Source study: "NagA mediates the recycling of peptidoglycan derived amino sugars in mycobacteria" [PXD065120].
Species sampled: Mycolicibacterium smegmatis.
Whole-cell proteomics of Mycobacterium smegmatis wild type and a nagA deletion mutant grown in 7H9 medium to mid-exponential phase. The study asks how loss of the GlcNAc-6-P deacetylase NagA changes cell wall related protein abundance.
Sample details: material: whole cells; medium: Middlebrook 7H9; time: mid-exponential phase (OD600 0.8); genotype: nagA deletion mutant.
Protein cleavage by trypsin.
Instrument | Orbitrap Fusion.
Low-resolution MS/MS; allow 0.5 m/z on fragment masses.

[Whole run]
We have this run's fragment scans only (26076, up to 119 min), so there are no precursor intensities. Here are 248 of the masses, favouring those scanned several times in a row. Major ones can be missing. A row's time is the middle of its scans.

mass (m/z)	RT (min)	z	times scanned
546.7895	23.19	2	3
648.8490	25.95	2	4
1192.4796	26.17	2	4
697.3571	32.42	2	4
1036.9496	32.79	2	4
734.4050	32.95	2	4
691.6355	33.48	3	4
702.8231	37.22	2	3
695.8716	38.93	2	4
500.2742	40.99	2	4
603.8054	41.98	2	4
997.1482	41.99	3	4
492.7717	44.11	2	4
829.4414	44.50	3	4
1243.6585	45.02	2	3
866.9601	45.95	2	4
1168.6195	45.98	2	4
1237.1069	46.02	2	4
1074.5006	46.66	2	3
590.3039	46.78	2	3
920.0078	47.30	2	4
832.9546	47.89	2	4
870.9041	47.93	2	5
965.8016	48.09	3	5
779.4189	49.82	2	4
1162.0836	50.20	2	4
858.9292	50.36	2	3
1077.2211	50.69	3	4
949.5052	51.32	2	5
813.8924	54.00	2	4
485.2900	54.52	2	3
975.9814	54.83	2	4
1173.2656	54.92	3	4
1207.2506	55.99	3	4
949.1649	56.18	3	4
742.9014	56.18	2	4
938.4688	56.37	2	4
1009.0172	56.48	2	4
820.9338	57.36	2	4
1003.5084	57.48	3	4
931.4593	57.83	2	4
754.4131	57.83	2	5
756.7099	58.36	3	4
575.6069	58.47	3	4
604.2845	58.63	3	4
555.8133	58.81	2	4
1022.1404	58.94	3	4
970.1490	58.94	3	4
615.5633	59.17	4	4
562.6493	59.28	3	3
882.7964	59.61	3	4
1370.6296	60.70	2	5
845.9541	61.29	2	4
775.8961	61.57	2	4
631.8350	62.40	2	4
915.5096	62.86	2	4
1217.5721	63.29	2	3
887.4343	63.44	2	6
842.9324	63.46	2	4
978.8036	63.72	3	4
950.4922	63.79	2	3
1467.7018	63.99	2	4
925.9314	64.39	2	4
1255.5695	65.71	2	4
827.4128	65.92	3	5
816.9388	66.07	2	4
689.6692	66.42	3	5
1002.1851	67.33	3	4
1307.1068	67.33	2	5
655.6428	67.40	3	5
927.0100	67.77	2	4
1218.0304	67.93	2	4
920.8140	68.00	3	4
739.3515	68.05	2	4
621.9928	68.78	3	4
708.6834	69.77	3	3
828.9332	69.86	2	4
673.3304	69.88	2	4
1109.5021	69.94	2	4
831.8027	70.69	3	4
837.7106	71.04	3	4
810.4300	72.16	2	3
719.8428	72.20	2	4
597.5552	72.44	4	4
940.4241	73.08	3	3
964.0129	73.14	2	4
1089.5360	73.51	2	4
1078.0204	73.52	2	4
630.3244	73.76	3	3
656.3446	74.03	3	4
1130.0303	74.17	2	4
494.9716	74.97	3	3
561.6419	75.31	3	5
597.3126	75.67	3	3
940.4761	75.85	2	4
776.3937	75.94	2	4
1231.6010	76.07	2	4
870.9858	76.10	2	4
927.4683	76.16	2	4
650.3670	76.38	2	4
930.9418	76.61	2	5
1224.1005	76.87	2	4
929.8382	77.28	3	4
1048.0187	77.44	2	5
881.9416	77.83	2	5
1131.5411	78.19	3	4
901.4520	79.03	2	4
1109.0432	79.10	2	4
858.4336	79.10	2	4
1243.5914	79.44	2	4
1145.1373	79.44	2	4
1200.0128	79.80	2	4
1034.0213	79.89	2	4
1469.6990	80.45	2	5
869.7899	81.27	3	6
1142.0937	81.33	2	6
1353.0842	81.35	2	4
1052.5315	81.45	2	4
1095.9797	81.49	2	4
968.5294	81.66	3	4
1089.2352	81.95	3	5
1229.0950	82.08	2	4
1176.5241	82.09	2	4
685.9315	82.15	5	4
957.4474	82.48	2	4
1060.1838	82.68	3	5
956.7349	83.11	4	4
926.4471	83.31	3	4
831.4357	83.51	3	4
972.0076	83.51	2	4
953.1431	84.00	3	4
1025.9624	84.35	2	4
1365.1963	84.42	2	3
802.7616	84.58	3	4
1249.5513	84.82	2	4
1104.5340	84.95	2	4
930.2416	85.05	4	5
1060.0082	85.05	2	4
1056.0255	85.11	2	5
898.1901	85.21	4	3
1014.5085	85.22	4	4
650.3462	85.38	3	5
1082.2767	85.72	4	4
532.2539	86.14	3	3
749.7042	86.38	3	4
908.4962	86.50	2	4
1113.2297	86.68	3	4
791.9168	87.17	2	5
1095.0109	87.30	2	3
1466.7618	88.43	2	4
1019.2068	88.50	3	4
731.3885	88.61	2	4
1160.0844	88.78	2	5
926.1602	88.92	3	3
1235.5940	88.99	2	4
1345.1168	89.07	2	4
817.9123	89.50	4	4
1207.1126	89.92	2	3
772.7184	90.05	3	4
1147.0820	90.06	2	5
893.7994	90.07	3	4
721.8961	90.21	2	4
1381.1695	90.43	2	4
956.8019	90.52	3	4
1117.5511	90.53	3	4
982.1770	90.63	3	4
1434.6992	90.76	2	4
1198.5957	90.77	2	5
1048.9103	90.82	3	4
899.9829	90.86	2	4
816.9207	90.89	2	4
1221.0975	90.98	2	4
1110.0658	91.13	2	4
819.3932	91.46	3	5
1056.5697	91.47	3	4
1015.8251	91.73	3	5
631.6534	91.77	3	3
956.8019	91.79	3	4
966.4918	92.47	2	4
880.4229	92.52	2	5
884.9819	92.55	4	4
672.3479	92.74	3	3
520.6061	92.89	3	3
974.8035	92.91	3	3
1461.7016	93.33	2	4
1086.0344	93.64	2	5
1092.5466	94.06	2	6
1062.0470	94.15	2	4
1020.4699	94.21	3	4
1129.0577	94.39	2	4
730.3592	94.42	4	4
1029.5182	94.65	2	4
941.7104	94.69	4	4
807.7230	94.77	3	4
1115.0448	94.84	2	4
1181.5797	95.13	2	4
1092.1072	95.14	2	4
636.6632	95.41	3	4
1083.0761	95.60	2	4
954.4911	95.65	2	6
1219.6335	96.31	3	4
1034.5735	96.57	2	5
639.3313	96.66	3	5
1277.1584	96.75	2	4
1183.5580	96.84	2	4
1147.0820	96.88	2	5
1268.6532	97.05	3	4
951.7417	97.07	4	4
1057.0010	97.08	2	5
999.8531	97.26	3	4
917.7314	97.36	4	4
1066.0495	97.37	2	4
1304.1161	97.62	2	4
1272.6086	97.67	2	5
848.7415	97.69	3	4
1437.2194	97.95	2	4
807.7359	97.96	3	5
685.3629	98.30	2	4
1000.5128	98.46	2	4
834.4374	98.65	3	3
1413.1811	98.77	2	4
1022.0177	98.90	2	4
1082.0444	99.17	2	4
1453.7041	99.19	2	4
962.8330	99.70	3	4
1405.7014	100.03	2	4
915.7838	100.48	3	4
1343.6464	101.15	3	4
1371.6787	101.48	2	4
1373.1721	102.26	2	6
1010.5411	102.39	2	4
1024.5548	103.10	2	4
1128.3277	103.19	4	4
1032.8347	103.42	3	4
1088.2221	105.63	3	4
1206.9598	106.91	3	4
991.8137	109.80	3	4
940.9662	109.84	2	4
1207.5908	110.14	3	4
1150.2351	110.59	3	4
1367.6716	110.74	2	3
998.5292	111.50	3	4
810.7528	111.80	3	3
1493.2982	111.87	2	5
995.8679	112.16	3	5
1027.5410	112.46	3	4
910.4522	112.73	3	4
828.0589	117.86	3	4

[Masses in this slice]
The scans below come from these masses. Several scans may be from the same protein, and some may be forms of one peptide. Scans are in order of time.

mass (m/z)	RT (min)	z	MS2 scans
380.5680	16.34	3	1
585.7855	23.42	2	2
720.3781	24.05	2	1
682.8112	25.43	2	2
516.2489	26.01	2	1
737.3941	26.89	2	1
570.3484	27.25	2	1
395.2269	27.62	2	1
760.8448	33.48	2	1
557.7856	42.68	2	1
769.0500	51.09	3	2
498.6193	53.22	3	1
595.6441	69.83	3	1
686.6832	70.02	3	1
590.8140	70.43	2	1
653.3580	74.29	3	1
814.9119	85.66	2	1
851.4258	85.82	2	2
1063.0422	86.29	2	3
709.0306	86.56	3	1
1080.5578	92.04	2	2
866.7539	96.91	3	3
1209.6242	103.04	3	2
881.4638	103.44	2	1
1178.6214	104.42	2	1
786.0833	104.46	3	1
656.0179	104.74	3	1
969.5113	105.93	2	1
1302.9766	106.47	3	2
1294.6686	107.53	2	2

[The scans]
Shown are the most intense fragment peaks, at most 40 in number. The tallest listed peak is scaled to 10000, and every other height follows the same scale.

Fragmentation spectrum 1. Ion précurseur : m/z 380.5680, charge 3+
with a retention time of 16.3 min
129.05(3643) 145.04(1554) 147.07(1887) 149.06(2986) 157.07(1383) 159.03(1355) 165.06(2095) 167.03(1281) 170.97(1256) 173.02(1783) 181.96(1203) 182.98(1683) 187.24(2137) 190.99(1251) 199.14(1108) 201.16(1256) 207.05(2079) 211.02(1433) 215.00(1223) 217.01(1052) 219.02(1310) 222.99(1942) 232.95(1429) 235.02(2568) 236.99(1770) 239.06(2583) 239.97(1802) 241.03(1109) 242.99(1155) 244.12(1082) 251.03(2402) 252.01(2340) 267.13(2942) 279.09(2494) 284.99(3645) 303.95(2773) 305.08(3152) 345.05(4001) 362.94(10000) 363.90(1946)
Candidate: VATIQLNRPK (85%)
Source protein: Probable enoyl-CoA hydratase echA8 (MSMEG_5277, A0R2Y5)
Explained peaks:
mz,ion
147.07,y1
129.05,y1-H2O

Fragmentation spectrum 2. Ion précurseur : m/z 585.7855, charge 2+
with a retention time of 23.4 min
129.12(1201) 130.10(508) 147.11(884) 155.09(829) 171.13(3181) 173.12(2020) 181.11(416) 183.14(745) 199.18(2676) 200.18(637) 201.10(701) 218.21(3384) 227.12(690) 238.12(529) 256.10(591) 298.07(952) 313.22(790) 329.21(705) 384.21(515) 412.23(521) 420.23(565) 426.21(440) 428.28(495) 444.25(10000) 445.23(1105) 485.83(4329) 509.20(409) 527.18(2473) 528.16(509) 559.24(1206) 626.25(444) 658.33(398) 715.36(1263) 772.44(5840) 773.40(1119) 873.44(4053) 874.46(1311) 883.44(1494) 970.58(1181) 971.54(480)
Candidate: EAPTGGVDPEAK (99%)
Source protein: Uncharacterized protein MSMEG_2731/MSMEI_2664 (MSMEG_2731, A0QVX6)
Explained peaks:
mz,ion
147.11,y1
218.21,y2
444.25,y4
559.24,y5
658.33,y6
715.36,y7
772.44,y8
873.44,y9
970.58,y10
485.83,y10 2+
298.07,b3
129.12,y1-H2O
329.21,y3-H2O
426.21,y4-H2O
183.14,b2-H2O
173.12,a2
445.23,y4 isotope
773.40,y8 isotope
874.46,y9 isotope
971.54,y10 isotope

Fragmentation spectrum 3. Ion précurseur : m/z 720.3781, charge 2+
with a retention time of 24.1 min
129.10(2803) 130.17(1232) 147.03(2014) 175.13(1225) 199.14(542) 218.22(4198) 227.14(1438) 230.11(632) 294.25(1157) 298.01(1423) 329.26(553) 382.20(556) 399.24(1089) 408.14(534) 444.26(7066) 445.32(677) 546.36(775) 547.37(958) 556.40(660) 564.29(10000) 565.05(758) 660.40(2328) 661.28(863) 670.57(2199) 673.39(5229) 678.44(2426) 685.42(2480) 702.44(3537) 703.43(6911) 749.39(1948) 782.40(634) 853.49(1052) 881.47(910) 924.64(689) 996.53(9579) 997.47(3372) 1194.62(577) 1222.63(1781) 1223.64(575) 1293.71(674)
Relative to scan 2, this peptide measures about 269.19 Da heavier. Shared peaks include that scan's y1, y2 and y4.
Candidate: IREAPTGGVDPEAK (99%)
Source protein: Uncharacterized protein MSMEG_2731/MSMEI_2664 (MSMEG_2731, A0QVX6)
Explained peaks:
mz,ion
147.03,y1
218.22,y2
444.26,y4
399.24,b3
782.40,b8
881.47,b9
996.53,b10
547.37,b11 2+
1222.63,b12
1293.71,b13
129.10,y1-H2O
329.26,y3-H2O
382.20,b3-NH3
853.49,a9
1194.62,a12
445.32,y4 isotope
997.47,b10 isotope
1223.64,b12 isotope

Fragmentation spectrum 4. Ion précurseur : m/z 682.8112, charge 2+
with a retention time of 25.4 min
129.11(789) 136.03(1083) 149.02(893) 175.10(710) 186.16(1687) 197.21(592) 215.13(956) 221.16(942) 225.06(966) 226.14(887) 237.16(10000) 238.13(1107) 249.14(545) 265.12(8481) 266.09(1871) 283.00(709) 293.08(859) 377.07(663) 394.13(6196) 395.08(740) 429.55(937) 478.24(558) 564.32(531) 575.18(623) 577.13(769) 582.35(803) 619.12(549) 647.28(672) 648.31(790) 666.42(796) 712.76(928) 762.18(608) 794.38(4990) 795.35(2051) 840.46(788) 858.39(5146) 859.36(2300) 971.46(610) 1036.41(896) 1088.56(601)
Candidate: TYEIPDSM(ox)QHK (90%)
Source protein: Cupin 2 conserved barrel domain protein (MSMEI_3314, I7G1T2)
Explained peaks:
mz,ion
858.39,y7
429.55,y7 2+
971.46,y8
265.12,b2
394.13,b3
129.11,y1-H2O
840.46,y7-H2O
237.16,a2
136.03,imm. Y
395.08,b3 isotope
859.36,y7 isotope

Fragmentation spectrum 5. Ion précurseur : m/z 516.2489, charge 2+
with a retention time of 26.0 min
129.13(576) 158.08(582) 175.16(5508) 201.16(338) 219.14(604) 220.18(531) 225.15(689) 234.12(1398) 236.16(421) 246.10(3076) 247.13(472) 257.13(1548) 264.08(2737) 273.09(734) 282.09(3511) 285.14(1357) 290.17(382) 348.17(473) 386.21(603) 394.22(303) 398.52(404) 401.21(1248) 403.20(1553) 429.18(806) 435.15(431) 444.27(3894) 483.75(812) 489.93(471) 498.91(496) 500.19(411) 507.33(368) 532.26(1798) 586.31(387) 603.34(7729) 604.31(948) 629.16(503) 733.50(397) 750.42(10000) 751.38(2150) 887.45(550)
Candidate: GSHFAELDR (99%)
Source protein: Uncharacterized protein MSMEG_2731/MSMEI_2664 (MSMEG_2731, A0QVX6)
Explained peaks:
mz,ion
175.16,y1
290.17,y2
403.20,y3
532.26,y4
603.34,y5
750.42,y6
887.45,y7
444.27,y7 2+
282.09,b3
429.18,b4
500.19,b5
629.16,b6
158.08,y1-NH3
273.09,y2-NH3
386.21,y3-NH3
586.31,y5-NH3
264.08,b3-H2O
401.21,a4
507.33,precursor-H2O 2+
604.31,y5 isotope
751.38,y6 isotope

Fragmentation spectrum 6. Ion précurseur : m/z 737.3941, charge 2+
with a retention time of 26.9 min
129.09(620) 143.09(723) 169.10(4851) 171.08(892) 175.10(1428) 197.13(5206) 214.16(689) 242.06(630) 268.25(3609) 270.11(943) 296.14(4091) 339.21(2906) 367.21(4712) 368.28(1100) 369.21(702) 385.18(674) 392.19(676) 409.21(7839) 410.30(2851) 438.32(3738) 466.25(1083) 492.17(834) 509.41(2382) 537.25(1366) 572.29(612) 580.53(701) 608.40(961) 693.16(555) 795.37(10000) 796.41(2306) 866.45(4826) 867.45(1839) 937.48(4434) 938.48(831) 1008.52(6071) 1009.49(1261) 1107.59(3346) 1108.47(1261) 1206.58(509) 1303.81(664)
Candidate: VAPVVAAAPSSDPHR (99%)
Source protein: Uncharacterized protein MSMEG_2731/MSMEI_2664 (MSMEG_2731, A0QVX6)
Explained peaks:
mz,ion
175.10,y1
409.21,y3
795.37,y7
866.45,y8
937.48,y9
1008.52,y10
1107.59,y11
1206.58,y12
1303.81,y13
171.08,b2
268.25,b3
367.21,b4
466.25,b5
537.25,b6
608.40,b7
392.19,y3-NH3
143.09,a2
339.21,a4
438.32,a5
509.41,a6
580.53,a7
368.28,b4 isotope
410.30,y3 isotope
796.41,y7 isotope
867.45,y8 isotope
938.48,y9 isotope
1009.49,y10 isotope
1108.47,y11 isotope

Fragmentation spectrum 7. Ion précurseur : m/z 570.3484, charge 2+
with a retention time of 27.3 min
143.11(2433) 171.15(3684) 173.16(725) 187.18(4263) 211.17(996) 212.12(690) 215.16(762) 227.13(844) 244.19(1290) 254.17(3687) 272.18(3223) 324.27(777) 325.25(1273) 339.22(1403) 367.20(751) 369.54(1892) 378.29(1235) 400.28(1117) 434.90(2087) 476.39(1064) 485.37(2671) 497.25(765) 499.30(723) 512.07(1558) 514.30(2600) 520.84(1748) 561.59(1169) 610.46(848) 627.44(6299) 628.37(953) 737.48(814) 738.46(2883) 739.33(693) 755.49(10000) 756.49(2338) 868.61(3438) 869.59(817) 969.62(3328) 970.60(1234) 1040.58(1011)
Candidate: VATIQLNRPK (99%)
Source protein: Probable enoyl-CoA hydratase echA8 (MSMEG_5277, A0R2Y5)
Explained peaks:
mz,ion
400.28,y3
514.30,y4
627.44,y5
755.49,y6
378.29,y6 2+
868.61,y7
434.90,y7 2+
969.62,y8
1040.58,y9
520.84,y9 2+
171.15,b2
272.18,b3
227.13,y2-NH3
610.46,y5-NH3
737.48,y6-H2O
738.46,y6-NH3
476.39,y8-H2O 2+
512.07,y9-H2O 2+
254.17,b3-H2O
367.20,b4-H2O
143.11,a2
244.19,y2 or a3
485.37,y8 2+ or a5
561.59,precursor-H2O 2+
628.37,y5 isotope
739.33,y6-NH3 isotope
756.49,y6 isotope
869.59,y7 isotope
970.60,y8 isotope

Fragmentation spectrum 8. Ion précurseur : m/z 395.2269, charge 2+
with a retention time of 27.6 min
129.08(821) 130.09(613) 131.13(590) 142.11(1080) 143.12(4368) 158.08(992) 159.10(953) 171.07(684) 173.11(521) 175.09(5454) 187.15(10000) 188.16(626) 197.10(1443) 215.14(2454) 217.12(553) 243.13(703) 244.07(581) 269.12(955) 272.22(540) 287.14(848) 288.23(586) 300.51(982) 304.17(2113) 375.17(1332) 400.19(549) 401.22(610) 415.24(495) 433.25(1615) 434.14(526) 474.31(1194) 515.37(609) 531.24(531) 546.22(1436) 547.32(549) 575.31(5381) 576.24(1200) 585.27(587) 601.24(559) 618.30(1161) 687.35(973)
Candidate: TITGLER (95%)
Source protein: Uncharacterized protein MSMEG_2731/MSMEI_2664 (MSMEG_2731, A0QVX6)
Explained peaks:
mz,ion
175.09,y1
304.17,y2
474.31,y4
575.31,y5
215.14,b2
158.08,y1-NH3
287.14,y2-NH3
400.19,y3-NH3
197.10,b2-H2O
187.15,a2
576.24,y5 isotope

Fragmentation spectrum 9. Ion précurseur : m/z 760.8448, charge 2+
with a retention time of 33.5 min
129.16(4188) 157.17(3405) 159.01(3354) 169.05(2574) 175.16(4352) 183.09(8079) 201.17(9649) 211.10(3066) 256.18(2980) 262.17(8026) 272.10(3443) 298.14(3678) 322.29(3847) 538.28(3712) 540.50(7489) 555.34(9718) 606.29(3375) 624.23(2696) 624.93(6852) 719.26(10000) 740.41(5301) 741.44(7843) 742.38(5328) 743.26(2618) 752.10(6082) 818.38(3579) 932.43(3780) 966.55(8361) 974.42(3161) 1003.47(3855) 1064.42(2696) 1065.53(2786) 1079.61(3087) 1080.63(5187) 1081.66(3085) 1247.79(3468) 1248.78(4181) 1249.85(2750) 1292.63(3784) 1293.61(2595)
Candidate: EVSSDANVLNDDSR (99%)
Source protein: Riboflavin biosynthesis protein RibD (ribD, I7FD80)
Explained peaks:
mz,ion
175.16,y1
262.17,y2
606.29,y5
719.26,y6
818.38,y7
932.43,y8
1003.47,y9
1292.63,y12
157.17,y1-H2O
211.10,b2-H2O
298.14,b3-H2O
201.17,a2
752.10,precursor-H2O 2+
1293.61,y12 isotope

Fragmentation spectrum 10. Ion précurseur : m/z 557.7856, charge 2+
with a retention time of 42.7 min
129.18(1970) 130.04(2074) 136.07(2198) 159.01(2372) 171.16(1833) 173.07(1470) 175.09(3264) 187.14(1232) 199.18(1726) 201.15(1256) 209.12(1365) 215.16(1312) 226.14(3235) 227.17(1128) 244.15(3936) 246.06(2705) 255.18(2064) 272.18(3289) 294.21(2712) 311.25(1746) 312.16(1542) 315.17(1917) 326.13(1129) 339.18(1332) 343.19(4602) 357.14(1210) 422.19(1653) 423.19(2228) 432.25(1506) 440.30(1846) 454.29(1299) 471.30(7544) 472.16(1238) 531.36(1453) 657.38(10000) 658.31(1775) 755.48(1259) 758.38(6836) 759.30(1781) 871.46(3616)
Candidate: ENLTWQAPR (99%)
Source protein: Pup deamidase/depupylase (dop, A0QZ49)
Explained peaks:
mz,ion
175.09,y1
272.18,y2
343.19,y3
471.30,y4
657.38,y5
758.38,y6
871.46,y7
244.15,b2
357.14,b3
255.18,y2-NH3
326.13,y3-NH3
226.14,b2-H2O
339.18,b3-H2O
440.30,b4-H2O
159.01,imm. W
472.16,y4 isotope
658.31,y5 isotope
759.30,y6 isotope

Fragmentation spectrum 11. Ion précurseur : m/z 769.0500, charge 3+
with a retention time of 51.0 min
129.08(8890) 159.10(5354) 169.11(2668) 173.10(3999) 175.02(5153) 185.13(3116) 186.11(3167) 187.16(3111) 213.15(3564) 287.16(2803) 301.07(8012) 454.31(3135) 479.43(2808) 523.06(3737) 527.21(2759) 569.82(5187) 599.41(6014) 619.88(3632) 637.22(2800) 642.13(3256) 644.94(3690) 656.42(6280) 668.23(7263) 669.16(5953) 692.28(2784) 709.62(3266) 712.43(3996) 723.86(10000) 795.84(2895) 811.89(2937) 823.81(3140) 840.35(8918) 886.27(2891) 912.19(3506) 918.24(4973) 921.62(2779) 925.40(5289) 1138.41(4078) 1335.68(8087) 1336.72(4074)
Candidate: DGQVAGVGGTQPTGGPHAEVMALR (90%)
Source protein: Riboflavin biosynthesis protein RibD (ribD, I7FD80)
Explained peaks:
mz,ion
175.02,y1
619.88,y12 2+
1335.68,y13
668.23,y13 2+
811.89,y16 2+
840.35,y17 2+
918.24,y19 2+
173.10,b2
301.07,b3
642.13,b15 2+
1336.72,y13 isotope

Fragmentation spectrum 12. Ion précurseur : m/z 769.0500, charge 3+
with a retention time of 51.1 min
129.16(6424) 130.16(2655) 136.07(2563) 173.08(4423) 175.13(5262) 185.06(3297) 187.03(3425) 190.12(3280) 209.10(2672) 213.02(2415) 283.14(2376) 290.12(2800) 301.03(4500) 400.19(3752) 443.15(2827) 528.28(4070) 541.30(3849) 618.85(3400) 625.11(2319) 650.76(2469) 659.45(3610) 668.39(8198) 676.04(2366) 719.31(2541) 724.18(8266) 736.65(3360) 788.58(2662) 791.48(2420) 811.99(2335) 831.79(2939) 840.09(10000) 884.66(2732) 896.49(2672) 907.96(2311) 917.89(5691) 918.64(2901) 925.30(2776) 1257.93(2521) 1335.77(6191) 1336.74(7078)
Same precursor as scan 11 and at about the same time. The peaks in common include scan 11's b2, b3, y1, y13, y13 2+, y17 2+ and y19 2+.
Candidate: DGQVAGVGGTQPTGGPHAEVMALR (90%)
Source protein: Riboflavin biosynthesis protein RibD (ribD, I7FD80)
Explained peaks:
mz,ion
175.13,y1
1335.77,y13
668.39,y13 2+
840.09,y17 2+
917.89,y19 2+
173.08,b2
301.03,b3
400.19,b4
528.28,b6
283.14,b3-H2O
443.15,a5

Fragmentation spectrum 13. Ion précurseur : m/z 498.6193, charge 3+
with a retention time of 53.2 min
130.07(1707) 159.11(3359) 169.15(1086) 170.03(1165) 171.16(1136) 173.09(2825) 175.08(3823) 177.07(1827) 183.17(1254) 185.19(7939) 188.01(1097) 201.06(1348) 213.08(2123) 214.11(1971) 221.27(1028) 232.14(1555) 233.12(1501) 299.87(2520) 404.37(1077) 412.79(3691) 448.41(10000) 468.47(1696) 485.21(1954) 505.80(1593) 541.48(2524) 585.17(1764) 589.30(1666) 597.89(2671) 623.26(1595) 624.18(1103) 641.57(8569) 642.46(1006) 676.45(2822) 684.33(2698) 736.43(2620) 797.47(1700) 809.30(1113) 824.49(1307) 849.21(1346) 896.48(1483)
Candidate: VISLADAPEIPGRR (99%)
Source protein: Cupin 2 conserved barrel domain protein (MSMEI_3314, I7G1T2)
Explained peaks:
mz,ion
175.08,y1
485.21,y4
824.49,y7
412.79,y7 2+
505.80,y9 2+
541.48,y10 2+
597.89,y11 2+
641.57,y12 2+
213.08,b2
896.48,b9
185.19,a2
448.41,y8 2+ or b9 2+

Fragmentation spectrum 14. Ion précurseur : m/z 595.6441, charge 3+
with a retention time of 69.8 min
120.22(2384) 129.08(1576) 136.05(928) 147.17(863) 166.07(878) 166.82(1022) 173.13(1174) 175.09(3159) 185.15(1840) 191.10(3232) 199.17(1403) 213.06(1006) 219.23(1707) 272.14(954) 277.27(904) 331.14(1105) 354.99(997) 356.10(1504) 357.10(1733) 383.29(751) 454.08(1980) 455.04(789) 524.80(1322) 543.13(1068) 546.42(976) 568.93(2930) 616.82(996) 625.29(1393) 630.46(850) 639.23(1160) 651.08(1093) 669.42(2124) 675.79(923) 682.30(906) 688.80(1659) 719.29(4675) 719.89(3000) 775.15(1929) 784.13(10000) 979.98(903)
Candidate: AFETSLTEGLLYERR (99%)
Source protein: Probable enoyl-CoA hydratase echA8 (MSMEG_5277, A0R2Y5)
Explained peaks:
mz,ion
175.09,y1
331.14,y2
166.07,y2 2+
454.08,y7 2+
568.93,y9 2+
625.29,y10 2+
719.29,y12 2+
784.13,y13 2+
219.23,b2
191.10,a2
120.22,imm. F
136.05,imm. Y

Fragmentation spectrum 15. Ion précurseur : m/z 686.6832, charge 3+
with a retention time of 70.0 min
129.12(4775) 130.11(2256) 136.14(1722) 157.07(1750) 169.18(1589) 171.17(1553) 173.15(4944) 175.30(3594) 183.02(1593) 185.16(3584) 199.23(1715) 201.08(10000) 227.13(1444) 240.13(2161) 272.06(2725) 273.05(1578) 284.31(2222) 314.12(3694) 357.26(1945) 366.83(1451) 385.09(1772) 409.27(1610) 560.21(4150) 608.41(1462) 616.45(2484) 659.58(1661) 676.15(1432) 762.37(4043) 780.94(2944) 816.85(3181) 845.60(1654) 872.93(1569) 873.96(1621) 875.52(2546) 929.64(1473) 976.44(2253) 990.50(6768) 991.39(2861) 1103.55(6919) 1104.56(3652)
Candidate: EALLAEAEKIDLSDNEAAR (99%)
Source protein: Uncharacterized protein MSMEG_2731/MSMEI_2664 (MSMEG_2731, A0QVX6)
Explained peaks:
mz,ion
175.30,y1
560.21,y5
762.37,y7
875.52,y8
990.50,y9
1103.55,y10
616.45,y11 2+
780.94,y14 2+
816.85,y15 2+
872.93,y16 2+
929.64,y17 2+
201.08,b2
314.12,b3
157.07,y1-H2O
183.02,b2-H2O
409.27,b4-H2O
173.15,a2
991.39,y9 isotope
1104.56,y10 isotope

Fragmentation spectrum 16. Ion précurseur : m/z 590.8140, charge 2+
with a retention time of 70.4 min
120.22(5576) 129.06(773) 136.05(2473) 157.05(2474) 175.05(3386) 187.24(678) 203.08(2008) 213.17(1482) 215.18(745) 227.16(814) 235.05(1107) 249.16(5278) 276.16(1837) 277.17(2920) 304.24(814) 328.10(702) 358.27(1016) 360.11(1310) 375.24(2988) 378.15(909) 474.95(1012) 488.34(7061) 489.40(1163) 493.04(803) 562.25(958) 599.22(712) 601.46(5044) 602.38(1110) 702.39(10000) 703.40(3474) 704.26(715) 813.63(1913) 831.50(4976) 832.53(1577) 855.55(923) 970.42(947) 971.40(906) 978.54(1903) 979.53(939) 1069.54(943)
Candidate: SDFETILVTR (99%)
Source protein: Probable enoyl-CoA hydratase echA8 (MSMEG_5277, A0R2Y5)
Explained peaks:
mz,ion
276.16,y2
375.24,y3
488.34,y4
601.46,y5
702.39,y6
831.50,y7
978.54,y8
203.08,b2
157.05,y1-H2O
358.27,y3-NH3
562.25,b5-H2O
175.05,a2 or y1
120.22,imm. F
489.40,y4 isotope
602.38,y5 isotope
703.40,y6 isotope
832.53,y7 isotope
979.53,y8 isotope

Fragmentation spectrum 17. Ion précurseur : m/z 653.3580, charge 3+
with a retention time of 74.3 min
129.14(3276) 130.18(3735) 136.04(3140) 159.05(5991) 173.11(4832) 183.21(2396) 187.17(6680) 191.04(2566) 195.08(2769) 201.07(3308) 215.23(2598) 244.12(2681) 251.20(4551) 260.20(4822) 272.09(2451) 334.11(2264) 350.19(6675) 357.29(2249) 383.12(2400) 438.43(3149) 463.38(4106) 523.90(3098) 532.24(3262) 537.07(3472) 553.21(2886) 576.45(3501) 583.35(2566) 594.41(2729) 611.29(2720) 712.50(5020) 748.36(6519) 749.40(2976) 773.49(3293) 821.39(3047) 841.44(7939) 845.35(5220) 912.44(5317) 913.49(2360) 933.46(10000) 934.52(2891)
Candidate: LHVIIGDANLAETSTYLK (99%)
Source protein: Pup deamidase/depupylase (dop, A0QZ49)
Explained peaks:
mz,ion
260.20,y2
611.29,y5
712.50,y6
841.44,y7
912.44,y8
251.20,b2
350.19,b3
463.38,b4
576.45,b5
933.46,b9
523.90,b10 2+
129.14,y1-H2O
594.41,y5-NH3
748.36,b7 or y14 2+
136.04,imm. Y
913.49,y8 isotope
934.52,b9 isotope

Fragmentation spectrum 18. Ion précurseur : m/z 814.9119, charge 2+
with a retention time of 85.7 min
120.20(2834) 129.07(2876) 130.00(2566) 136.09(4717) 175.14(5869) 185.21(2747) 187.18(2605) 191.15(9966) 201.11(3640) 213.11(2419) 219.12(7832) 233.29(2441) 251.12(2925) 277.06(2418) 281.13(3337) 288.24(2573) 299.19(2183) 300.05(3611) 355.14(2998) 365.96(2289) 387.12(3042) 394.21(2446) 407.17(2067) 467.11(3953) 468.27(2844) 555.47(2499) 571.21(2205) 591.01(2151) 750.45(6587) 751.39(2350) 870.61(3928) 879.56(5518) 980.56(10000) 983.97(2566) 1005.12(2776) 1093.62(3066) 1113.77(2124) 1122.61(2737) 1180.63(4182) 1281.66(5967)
Candidate: AFETSLTEGLLYER (99%)
Source protein: Probable enoyl-CoA hydratase echA8 (MSMEG_5277, A0R2Y5)
Explained peaks:
mz,ion
175.14,y1
467.11,y3
750.45,y6
879.56,y7
980.56,y8
1093.62,y9
1180.63,y10
591.01,y10 2+
1281.66,y11
219.12,b2
201.11,b2-H2O
191.15,a2
120.20,imm. F
136.09,imm. Y
751.39,y6 isotope

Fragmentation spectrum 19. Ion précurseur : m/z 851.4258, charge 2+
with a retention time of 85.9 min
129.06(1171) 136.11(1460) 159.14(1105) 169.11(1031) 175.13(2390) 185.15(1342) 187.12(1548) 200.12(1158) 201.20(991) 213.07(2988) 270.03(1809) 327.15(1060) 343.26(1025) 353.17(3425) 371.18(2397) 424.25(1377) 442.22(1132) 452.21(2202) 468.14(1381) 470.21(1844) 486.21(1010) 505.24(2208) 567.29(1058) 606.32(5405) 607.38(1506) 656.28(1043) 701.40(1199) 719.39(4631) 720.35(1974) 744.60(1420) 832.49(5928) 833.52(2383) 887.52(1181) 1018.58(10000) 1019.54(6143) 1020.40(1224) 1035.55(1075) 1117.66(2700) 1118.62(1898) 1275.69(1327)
Candidate: VDPDGTVWLITGSGER (99%)
Source protein: Uncharacterized protein MSMEG_2731/MSMEI_2664 (MSMEG_2731, A0QVX6)
Explained peaks:
mz,ion
175.13,y1
505.24,y5
606.32,y6
719.39,y7
832.49,y8
1018.58,y9
1117.66,y10
1275.69,y12
744.60,y14 2+
343.26,y3-H2O
701.40,y7-H2O
567.29,b6-H2O
187.12,a2
656.28,a7
159.14,imm. W
607.38,y6 isotope
720.35,y7 isotope
833.52,y8 isotope
1019.54,y9 isotope
1118.62,y10 isotope

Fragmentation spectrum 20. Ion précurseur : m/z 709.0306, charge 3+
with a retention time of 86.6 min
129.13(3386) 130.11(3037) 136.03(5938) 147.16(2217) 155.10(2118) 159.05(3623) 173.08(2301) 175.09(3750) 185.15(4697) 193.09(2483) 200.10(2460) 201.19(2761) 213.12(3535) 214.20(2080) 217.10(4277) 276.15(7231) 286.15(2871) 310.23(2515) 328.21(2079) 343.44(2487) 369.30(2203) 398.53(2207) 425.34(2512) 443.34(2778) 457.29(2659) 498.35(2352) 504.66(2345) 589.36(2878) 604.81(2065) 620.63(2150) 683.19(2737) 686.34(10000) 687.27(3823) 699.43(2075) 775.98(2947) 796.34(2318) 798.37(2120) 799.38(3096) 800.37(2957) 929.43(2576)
Candidate: LVTEQQVLDAVENPPTDTR (99%)
Source protein: Pup deamidase/depupylase (dop, A0QZ49)
Explained peaks:
mz,ion
175.09,y1
276.15,y2
589.36,y5
686.34,y6
800.37,y7
929.43,y8
213.12,b2
443.34,b4
699.43,b6
798.37,b7
185.15,a2
687.27,y6 isotope

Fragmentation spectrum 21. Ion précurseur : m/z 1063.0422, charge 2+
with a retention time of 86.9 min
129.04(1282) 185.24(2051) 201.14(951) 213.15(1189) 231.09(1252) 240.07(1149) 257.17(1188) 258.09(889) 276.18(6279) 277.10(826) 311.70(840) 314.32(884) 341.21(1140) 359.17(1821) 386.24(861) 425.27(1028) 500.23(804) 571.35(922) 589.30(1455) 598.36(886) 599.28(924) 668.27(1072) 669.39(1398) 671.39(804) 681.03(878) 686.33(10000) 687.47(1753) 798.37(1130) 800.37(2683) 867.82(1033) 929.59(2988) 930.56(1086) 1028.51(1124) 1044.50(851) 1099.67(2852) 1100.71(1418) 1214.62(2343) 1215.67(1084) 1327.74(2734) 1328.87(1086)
The same neutral mass as scan 20, in a different charge state and at about the same time. Recurring here: scan 20's b2, b7, y2, y5, y6, y7 and y8.
Candidate: LVTEQQVLDAVENPPTDTR (99%)
Source protein: Pup deamidase/depupylase (dop, A0QZ49)
Explained peaks:
mz,ion
276.18,y2
589.30,y5
686.33,y6
800.37,y7
929.59,y8
1028.51,y9
1099.67,y10
1214.62,y11
1327.74,y12
213.15,b2
314.32,b3
571.35,b5
798.37,b7
668.27,y6-H2O
669.39,y6-NH3
425.27,b4-H2O
185.24,a2
671.39,a6
687.47,y6 isotope
930.56,y8 isotope
1100.71,y10 isotope
1215.67,y11 isotope
1328.87,y12 isotope

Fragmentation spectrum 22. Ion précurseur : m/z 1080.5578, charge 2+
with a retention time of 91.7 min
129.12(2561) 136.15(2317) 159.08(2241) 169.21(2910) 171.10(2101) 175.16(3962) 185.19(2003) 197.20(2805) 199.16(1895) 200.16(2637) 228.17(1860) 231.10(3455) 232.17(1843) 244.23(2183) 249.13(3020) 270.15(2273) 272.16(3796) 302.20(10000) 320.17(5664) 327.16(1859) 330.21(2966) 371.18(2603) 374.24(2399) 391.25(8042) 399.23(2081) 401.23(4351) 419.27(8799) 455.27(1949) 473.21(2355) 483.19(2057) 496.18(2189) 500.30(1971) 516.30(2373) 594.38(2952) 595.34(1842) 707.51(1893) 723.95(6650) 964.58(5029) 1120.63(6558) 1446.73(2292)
Candidate: FTAVVPVPNDGVGAEITFNGR (99%)
Source protein: MaoC family protein (MSMEG_1341, A0QS41)
Explained peaks:
mz,ion
175.16,y1
232.17,y2
594.38,y5
707.51,y6
964.58,y9
1120.63,y11
1446.73,y14
723.95,y14 2+
249.13,b2
320.17,b3
419.27,b4
231.10,b2-H2O
302.20,b3-H2O
401.23,b4-H2O
500.30,b5-H2O
391.25,a4

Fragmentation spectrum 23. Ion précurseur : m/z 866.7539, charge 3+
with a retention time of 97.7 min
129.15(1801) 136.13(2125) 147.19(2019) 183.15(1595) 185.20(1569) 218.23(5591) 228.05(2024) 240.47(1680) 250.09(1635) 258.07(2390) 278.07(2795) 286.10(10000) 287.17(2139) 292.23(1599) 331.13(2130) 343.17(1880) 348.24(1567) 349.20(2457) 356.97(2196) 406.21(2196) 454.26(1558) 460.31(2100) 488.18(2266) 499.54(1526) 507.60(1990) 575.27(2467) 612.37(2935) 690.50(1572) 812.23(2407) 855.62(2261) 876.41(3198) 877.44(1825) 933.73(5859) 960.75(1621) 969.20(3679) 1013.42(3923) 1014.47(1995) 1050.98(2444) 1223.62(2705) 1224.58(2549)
Candidate: GDLVNYAGVSGDLNPIHWDDEIAK (99%)
Source protein: MaoC family protein (MSMEG_1341, A0QS41)
Explained peaks:
mz,ion
147.19,y1
218.23,y2
331.13,y3
460.31,y4
575.27,y5
876.41,y7
1013.42,y8
1223.62,y10
612.37,y10 2+
812.23,y14 2+
855.62,y15 2+
933.73,y17 2+
969.20,y18 2+
1050.98,y19 2+
286.10,b3
250.09,b5 2+
129.15,y1-H2O
258.07,a3
136.13,imm. Y
877.44,y7 isotope
1014.47,y8 isotope
1224.58,y10 isotope

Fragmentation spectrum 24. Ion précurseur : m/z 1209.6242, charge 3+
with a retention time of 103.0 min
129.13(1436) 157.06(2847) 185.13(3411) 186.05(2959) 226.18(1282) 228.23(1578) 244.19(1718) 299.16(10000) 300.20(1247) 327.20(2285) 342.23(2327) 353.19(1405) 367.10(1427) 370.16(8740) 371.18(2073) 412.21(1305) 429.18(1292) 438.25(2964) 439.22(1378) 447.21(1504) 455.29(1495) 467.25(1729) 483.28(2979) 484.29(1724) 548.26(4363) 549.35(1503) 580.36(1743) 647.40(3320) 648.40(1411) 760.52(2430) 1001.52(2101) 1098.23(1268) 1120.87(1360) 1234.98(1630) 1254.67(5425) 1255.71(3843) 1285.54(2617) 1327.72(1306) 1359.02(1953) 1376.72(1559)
Candidate: ALNALNSQVM(ox)TEVTAAAAELDKDPGVGAIIVTGNEK (90%)
Source protein: Probable enoyl-CoA hydratase echA8 (MSMEG_5277, A0R2Y5)
Explained peaks:
mz,ion
447.21,y4
548.26,y5
647.40,y6
760.52,y7
1001.52,y10
1254.67,y13
1234.98,y25 2+
1285.54,y26 2+
1359.02,y27 2+
185.13,b2
299.16,b3
370.16,b4
483.28,b5
129.13,y1-H2O
429.18,y4-H2O
353.19,b4-NH3
157.06,a2
342.23,a4
455.29,a5
580.36,b6-NH3 or b11 2+
1120.87,y23 2+ or b22-H2O 2+
371.18,b4 isotope
549.35,y5 isotope
648.40,y6 isotope
1255.71,y13 isotope

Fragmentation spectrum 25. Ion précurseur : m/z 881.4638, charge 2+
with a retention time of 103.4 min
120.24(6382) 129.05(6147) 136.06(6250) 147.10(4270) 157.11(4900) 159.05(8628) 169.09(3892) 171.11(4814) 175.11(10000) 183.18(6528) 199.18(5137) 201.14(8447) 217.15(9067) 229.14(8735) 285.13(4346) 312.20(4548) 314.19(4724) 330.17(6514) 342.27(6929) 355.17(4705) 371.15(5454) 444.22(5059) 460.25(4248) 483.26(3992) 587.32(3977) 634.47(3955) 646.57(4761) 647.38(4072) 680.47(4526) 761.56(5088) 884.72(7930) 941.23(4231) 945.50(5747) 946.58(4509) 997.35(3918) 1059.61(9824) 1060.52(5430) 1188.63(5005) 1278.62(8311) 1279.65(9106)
Candidate: TDIMLEGGPTLAGAFLR (90%)
Source protein: Riboflavin biosynthesis protein RibD (ribD, I7FD80)
Explained peaks:
mz,ion
175.11,y1
634.47,y6
945.50,y9
1059.61,y11
1188.63,y12
217.15,b2
330.17,b3
157.11,y1-H2O
312.20,b3-H2O
120.24,imm. F
1060.52,y11 isotope

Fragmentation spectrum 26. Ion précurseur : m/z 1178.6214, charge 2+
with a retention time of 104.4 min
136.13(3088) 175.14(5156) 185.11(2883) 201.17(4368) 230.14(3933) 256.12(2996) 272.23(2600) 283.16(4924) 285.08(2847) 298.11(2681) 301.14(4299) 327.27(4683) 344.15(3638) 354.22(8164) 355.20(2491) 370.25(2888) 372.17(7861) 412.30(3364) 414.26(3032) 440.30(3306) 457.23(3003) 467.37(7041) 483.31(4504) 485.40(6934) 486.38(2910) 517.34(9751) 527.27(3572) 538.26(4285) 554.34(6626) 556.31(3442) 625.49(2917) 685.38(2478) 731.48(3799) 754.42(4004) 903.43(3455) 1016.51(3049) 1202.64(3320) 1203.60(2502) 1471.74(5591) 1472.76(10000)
Candidate: SAAAALAESLPTASVLGDVDALSAR (99%)
Source protein: Uncharacterized protein MSMEG_2731/MSMEI_2664 (MSMEG_2731, A0QVX6)
Explained peaks:
mz,ion
175.14,y1
517.34,y5
731.48,y7
903.43,y9
1016.51,y10
1202.64,y12
1471.74,y15
230.14,b3
301.14,b4
372.17,b5
485.40,b6
556.31,b7
685.38,b8
283.16,b4-H2O
354.22,b5-H2O
538.26,b7-H2O
754.42,b9-H2O
344.15,a5
457.23,a6
355.20,b5-H2O isotope
486.38,b6 isotope
1203.60,y12 isotope

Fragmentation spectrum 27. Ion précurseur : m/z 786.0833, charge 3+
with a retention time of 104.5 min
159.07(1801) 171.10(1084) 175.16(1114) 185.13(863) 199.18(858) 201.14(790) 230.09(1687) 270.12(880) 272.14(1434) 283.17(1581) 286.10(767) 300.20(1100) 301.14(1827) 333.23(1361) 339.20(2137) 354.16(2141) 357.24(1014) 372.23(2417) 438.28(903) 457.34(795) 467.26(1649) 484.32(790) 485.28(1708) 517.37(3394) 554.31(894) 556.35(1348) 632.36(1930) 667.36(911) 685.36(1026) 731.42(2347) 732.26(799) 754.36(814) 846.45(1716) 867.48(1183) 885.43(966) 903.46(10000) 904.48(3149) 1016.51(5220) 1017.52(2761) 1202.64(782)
The same neutral mass as scan 26, at another charge and at about the same time. The peaks in common include scan 26's b7, b8, y1, y5, y7, y9, y10 and y12.
Candidate: SAAAALAESLPTASVLGDVDALSAR (99%)
Source protein: Uncharacterized protein MSMEG_2731/MSMEI_2664 (MSMEG_2731, A0QVX6)
Explained peaks:
mz,ion
175.16,y1
333.23,y3
517.37,y5
632.36,y6
731.42,y7
846.45,y8
903.46,y9
1016.51,y10
1202.64,y12
159.07,b2
230.09,b3
301.14,b4
372.23,b5
485.28,b6
556.35,b7
685.36,b8
283.17,b4-H2O
354.16,b5-H2O
467.26,b6-H2O
667.36,b8-H2O
754.36,b9-H2O
867.48,b10-H2O
457.34,a6
885.43,b10 or y9-H2O
732.26,y7 isotope
904.48,y9 isotope
1017.52,y10 isotope

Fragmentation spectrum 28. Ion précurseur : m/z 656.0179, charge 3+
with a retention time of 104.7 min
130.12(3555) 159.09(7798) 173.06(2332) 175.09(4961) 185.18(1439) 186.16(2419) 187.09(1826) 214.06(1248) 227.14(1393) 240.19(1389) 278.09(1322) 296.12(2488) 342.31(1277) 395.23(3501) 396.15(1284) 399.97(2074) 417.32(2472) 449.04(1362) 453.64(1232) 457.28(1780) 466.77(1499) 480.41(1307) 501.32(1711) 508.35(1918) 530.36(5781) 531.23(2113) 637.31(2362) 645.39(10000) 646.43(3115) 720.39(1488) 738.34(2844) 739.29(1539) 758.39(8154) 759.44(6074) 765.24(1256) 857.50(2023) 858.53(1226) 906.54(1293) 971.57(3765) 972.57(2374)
Candidate: ASHVIETWANVLDLLER (99%)
Source protein: Pup deamidase/depupylase (dop, A0QZ49)
Explained peaks:
mz,ion
175.09,y1
417.32,y3
530.36,y4
645.39,y5
758.39,y6
857.50,y7
971.57,y8
296.12,b3
395.23,b4
508.35,b5
637.31,b6
738.34,b7
278.09,b3-H2O
720.39,b7-H2O
396.15,b4 isotope
531.23,y4 isotope
646.43,y5 isotope
739.29,b7 isotope
858.53,y7 isotope
972.57,y8 isotope

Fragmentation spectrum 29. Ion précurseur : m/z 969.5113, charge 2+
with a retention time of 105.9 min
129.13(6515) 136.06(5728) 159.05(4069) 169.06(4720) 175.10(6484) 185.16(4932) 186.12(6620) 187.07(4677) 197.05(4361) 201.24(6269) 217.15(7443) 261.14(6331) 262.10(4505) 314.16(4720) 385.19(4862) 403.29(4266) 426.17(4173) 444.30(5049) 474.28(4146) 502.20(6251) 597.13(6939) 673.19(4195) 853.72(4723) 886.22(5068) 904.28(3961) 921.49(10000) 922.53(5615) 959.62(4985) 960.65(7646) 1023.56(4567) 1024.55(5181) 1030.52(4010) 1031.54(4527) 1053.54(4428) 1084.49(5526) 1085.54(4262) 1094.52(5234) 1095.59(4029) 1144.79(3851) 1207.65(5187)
Candidate: QTPFSAVIAGLTPFM(ox)VSR (90%)
Source protein: Pup deamidase/depupylase (dop, A0QZ49)
Explained peaks:
mz,ion
175.10,y1
1023.56,y9
1094.52,y10
1207.65,y11
474.28,b4
960.65,precursor-H2O 2+
1095.59,y10 isotope

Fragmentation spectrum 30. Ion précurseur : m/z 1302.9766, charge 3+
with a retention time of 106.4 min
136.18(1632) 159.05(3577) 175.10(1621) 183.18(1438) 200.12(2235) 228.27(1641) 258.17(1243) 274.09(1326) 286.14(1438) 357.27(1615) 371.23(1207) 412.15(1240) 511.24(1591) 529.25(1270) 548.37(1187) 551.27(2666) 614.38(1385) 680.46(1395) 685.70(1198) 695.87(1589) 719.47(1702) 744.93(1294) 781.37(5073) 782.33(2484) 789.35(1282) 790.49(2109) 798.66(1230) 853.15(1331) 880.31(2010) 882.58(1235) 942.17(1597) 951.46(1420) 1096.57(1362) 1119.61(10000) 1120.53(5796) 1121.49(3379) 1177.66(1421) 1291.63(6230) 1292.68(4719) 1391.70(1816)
Candidate: QVGLDTAIAHGMLTMGLGGGYVTSWVGDPAAVTEYNVR (90%)
Source protein: MaoC family protein (MSMEG_1341, A0QS41)
Explained peaks:
mz,ion
175.10,y1
274.09,y2
551.27,y4
680.46,y5
781.37,y6
880.31,y7
951.46,y8
1119.61,y10
1291.63,y12
228.27,b2
614.38,b6
371.23,y3-NH3
1391.70,b14-NH3
200.12,a2
695.87,y13 2+ or b14-H2O 2+
136.18,imm. Y
159.05,imm. W
782.33,y6 isotope
1120.53,y10 isotope
1292.68,y12 isotope

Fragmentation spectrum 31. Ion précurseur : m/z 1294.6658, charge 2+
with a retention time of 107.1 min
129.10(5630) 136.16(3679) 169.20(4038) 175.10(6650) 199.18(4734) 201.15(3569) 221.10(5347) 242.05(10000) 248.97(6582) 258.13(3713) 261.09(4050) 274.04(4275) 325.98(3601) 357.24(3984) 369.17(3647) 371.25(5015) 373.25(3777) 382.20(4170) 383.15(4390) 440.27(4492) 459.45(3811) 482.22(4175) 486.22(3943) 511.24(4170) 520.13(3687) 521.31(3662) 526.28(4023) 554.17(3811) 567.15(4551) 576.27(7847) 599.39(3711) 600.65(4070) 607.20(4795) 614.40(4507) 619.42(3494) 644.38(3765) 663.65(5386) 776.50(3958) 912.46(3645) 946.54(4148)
Candidate: TFLQYFDVGIADASNGLISTQVTK (60%)
Source protein: Cupin 2 conserved barrel domain protein (MSMEI_3314, I7G1T2), if the peptide is right
Explained peaks:
mz,ion
576.27,y5
776.50,y7
946.54,y9
248.97,b2
129.10,y1-H2O
221.10,a2
136.16,imm. Y

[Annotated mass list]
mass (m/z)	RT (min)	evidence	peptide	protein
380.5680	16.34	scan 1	VATIQLNRPK	Probable enoyl-CoA hydratase echA8 (A0R2Y5)
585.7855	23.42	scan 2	EAPTGGVDPEAK	MSMEG_2731
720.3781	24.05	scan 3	IREAPTGGVDPEAK	MSMEG_2731
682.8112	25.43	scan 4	TYEIPDSM(ox)QHK	Cupin 2 conserved barrel domain protein (I7G1T2)
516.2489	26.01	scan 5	GSHFAELDR	MSMEG_2731
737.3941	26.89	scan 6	VAPVVAAAPSSDPHR	MSMEG_2731
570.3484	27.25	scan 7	VATIQLNRPK	Probable enoyl-CoA hydratase echA8 (A0R2Y5)
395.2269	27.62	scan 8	TITGLER	MSMEG_2731
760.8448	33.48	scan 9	EVSSDANVLNDDSR	ribD
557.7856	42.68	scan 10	ENLTWQAPR	dop
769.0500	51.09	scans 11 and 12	DGQVAGVGGTQPTGGPHAEVMALR	ribD
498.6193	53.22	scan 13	VISLADAPEIPGRR	Cupin 2 conserved barrel domain protein (I7G1T2)
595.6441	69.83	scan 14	AFETSLTEGLLYERR	Probable enoyl-CoA hydratase echA8 (A0R2Y5)
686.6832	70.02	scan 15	EALLAEAEKIDLSDNEAAR	MSMEG_2731
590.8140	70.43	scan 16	SDFETILVTR	Probable enoyl-CoA hydratase echA8 (A0R2Y5)
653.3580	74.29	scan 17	LHVIIGDANLAETSTYLK	dop
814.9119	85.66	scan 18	AFETSLTEGLLYER	Probable enoyl-CoA hydratase echA8 (A0R2Y5)
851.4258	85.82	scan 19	VDPDGTVWLITGSGER	MSMEG_2731
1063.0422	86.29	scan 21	LVTEQQVLDAVENPPTDTR	dop
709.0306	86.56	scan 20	LVTEQQVLDAVENPPTDTR	dop
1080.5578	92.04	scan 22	FTAVVPVPNDGVGAEITFNGR	MaoC family protein (A0QS41)
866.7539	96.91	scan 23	GDLVNYAGVSGDLNPIHWDDEIAK	MaoC family protein (A0QS41)
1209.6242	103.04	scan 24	ALNALNSQVM(ox)TEVTAAAAELDKDPGVGAIIVTGNEK	Probable enoyl-CoA hydratase echA8 (A0R2Y5)
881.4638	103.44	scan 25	TDIMLEGGPTLAGAFLR	ribD
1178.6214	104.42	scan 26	SAAAALAESLPTASVLGDVDALSAR	MSMEG_2731
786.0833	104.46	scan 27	SAAAALAESLPTASVLGDVDALSAR	MSMEG_2731
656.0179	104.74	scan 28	ASHVIETWANVLDLLER	dop
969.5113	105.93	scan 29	QTPFSAVIAGLTPFM(ox)VSR	dop
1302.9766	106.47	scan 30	QVGLDTAIAHGMLTMGLGGGYVTSWVGDPAAVTEYNVR	MaoC family protein (A0QS41)
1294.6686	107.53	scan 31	TFLQYFDVGIADASNGLISTQVTK (uncertain)	Cupin 2 conserved barrel domain protein (I7G1T2), if the peptide is right

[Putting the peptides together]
- Scans 1, 7, 14, 16, 18 and 24: 5 peptides of Probable enoyl-CoA hydratase echA8 (MSMEG_5277, A0R2Y5). These scans cover residues 2-11, 15-60 and 215-229 of its 258 residues.
- Scans 2, 3, 5, 6, 8, 15, 19, 26 and 27: 8 peptides of Uncharacterized protein MSMEG_2731/MSMEI_2664 (MSMEG_2731, A0QVX6). These scans cover residues 44-58, 62-77, 124-148, 211-217, 239-247, 334-352 and 387-400 of its 454 residues.
- Scans 4 and 13: 2 peptides of Cupin 2 conserved barrel domain protein (MSMEI_3314, I7G1T2). These scans cover residues 12-36 of its 144 residues. Scan 31 may belong here too.
- Scans 9, 11, 12 and 25: 3 peptides of Riboflavin biosynthesis protein RibD (ribD, I7FD80). These scans cover residues 37-60, 230-243 and 263-279 of its 335 residues.
- Scans 10, 17, 20, 21, 28 and 29: 5 peptides of Pup deamidase/depupylase (dop, A0QZ49). These scans cover residues 164-181, 241-258, 334-350, 375-383 and 413-431 of its 498 residues.
- Scans 22, 23 and 30: 3 peptides of MaoC family protein (MSMEG_1341, A0QS41). These scans cover residues 25-107 of its 142 residues.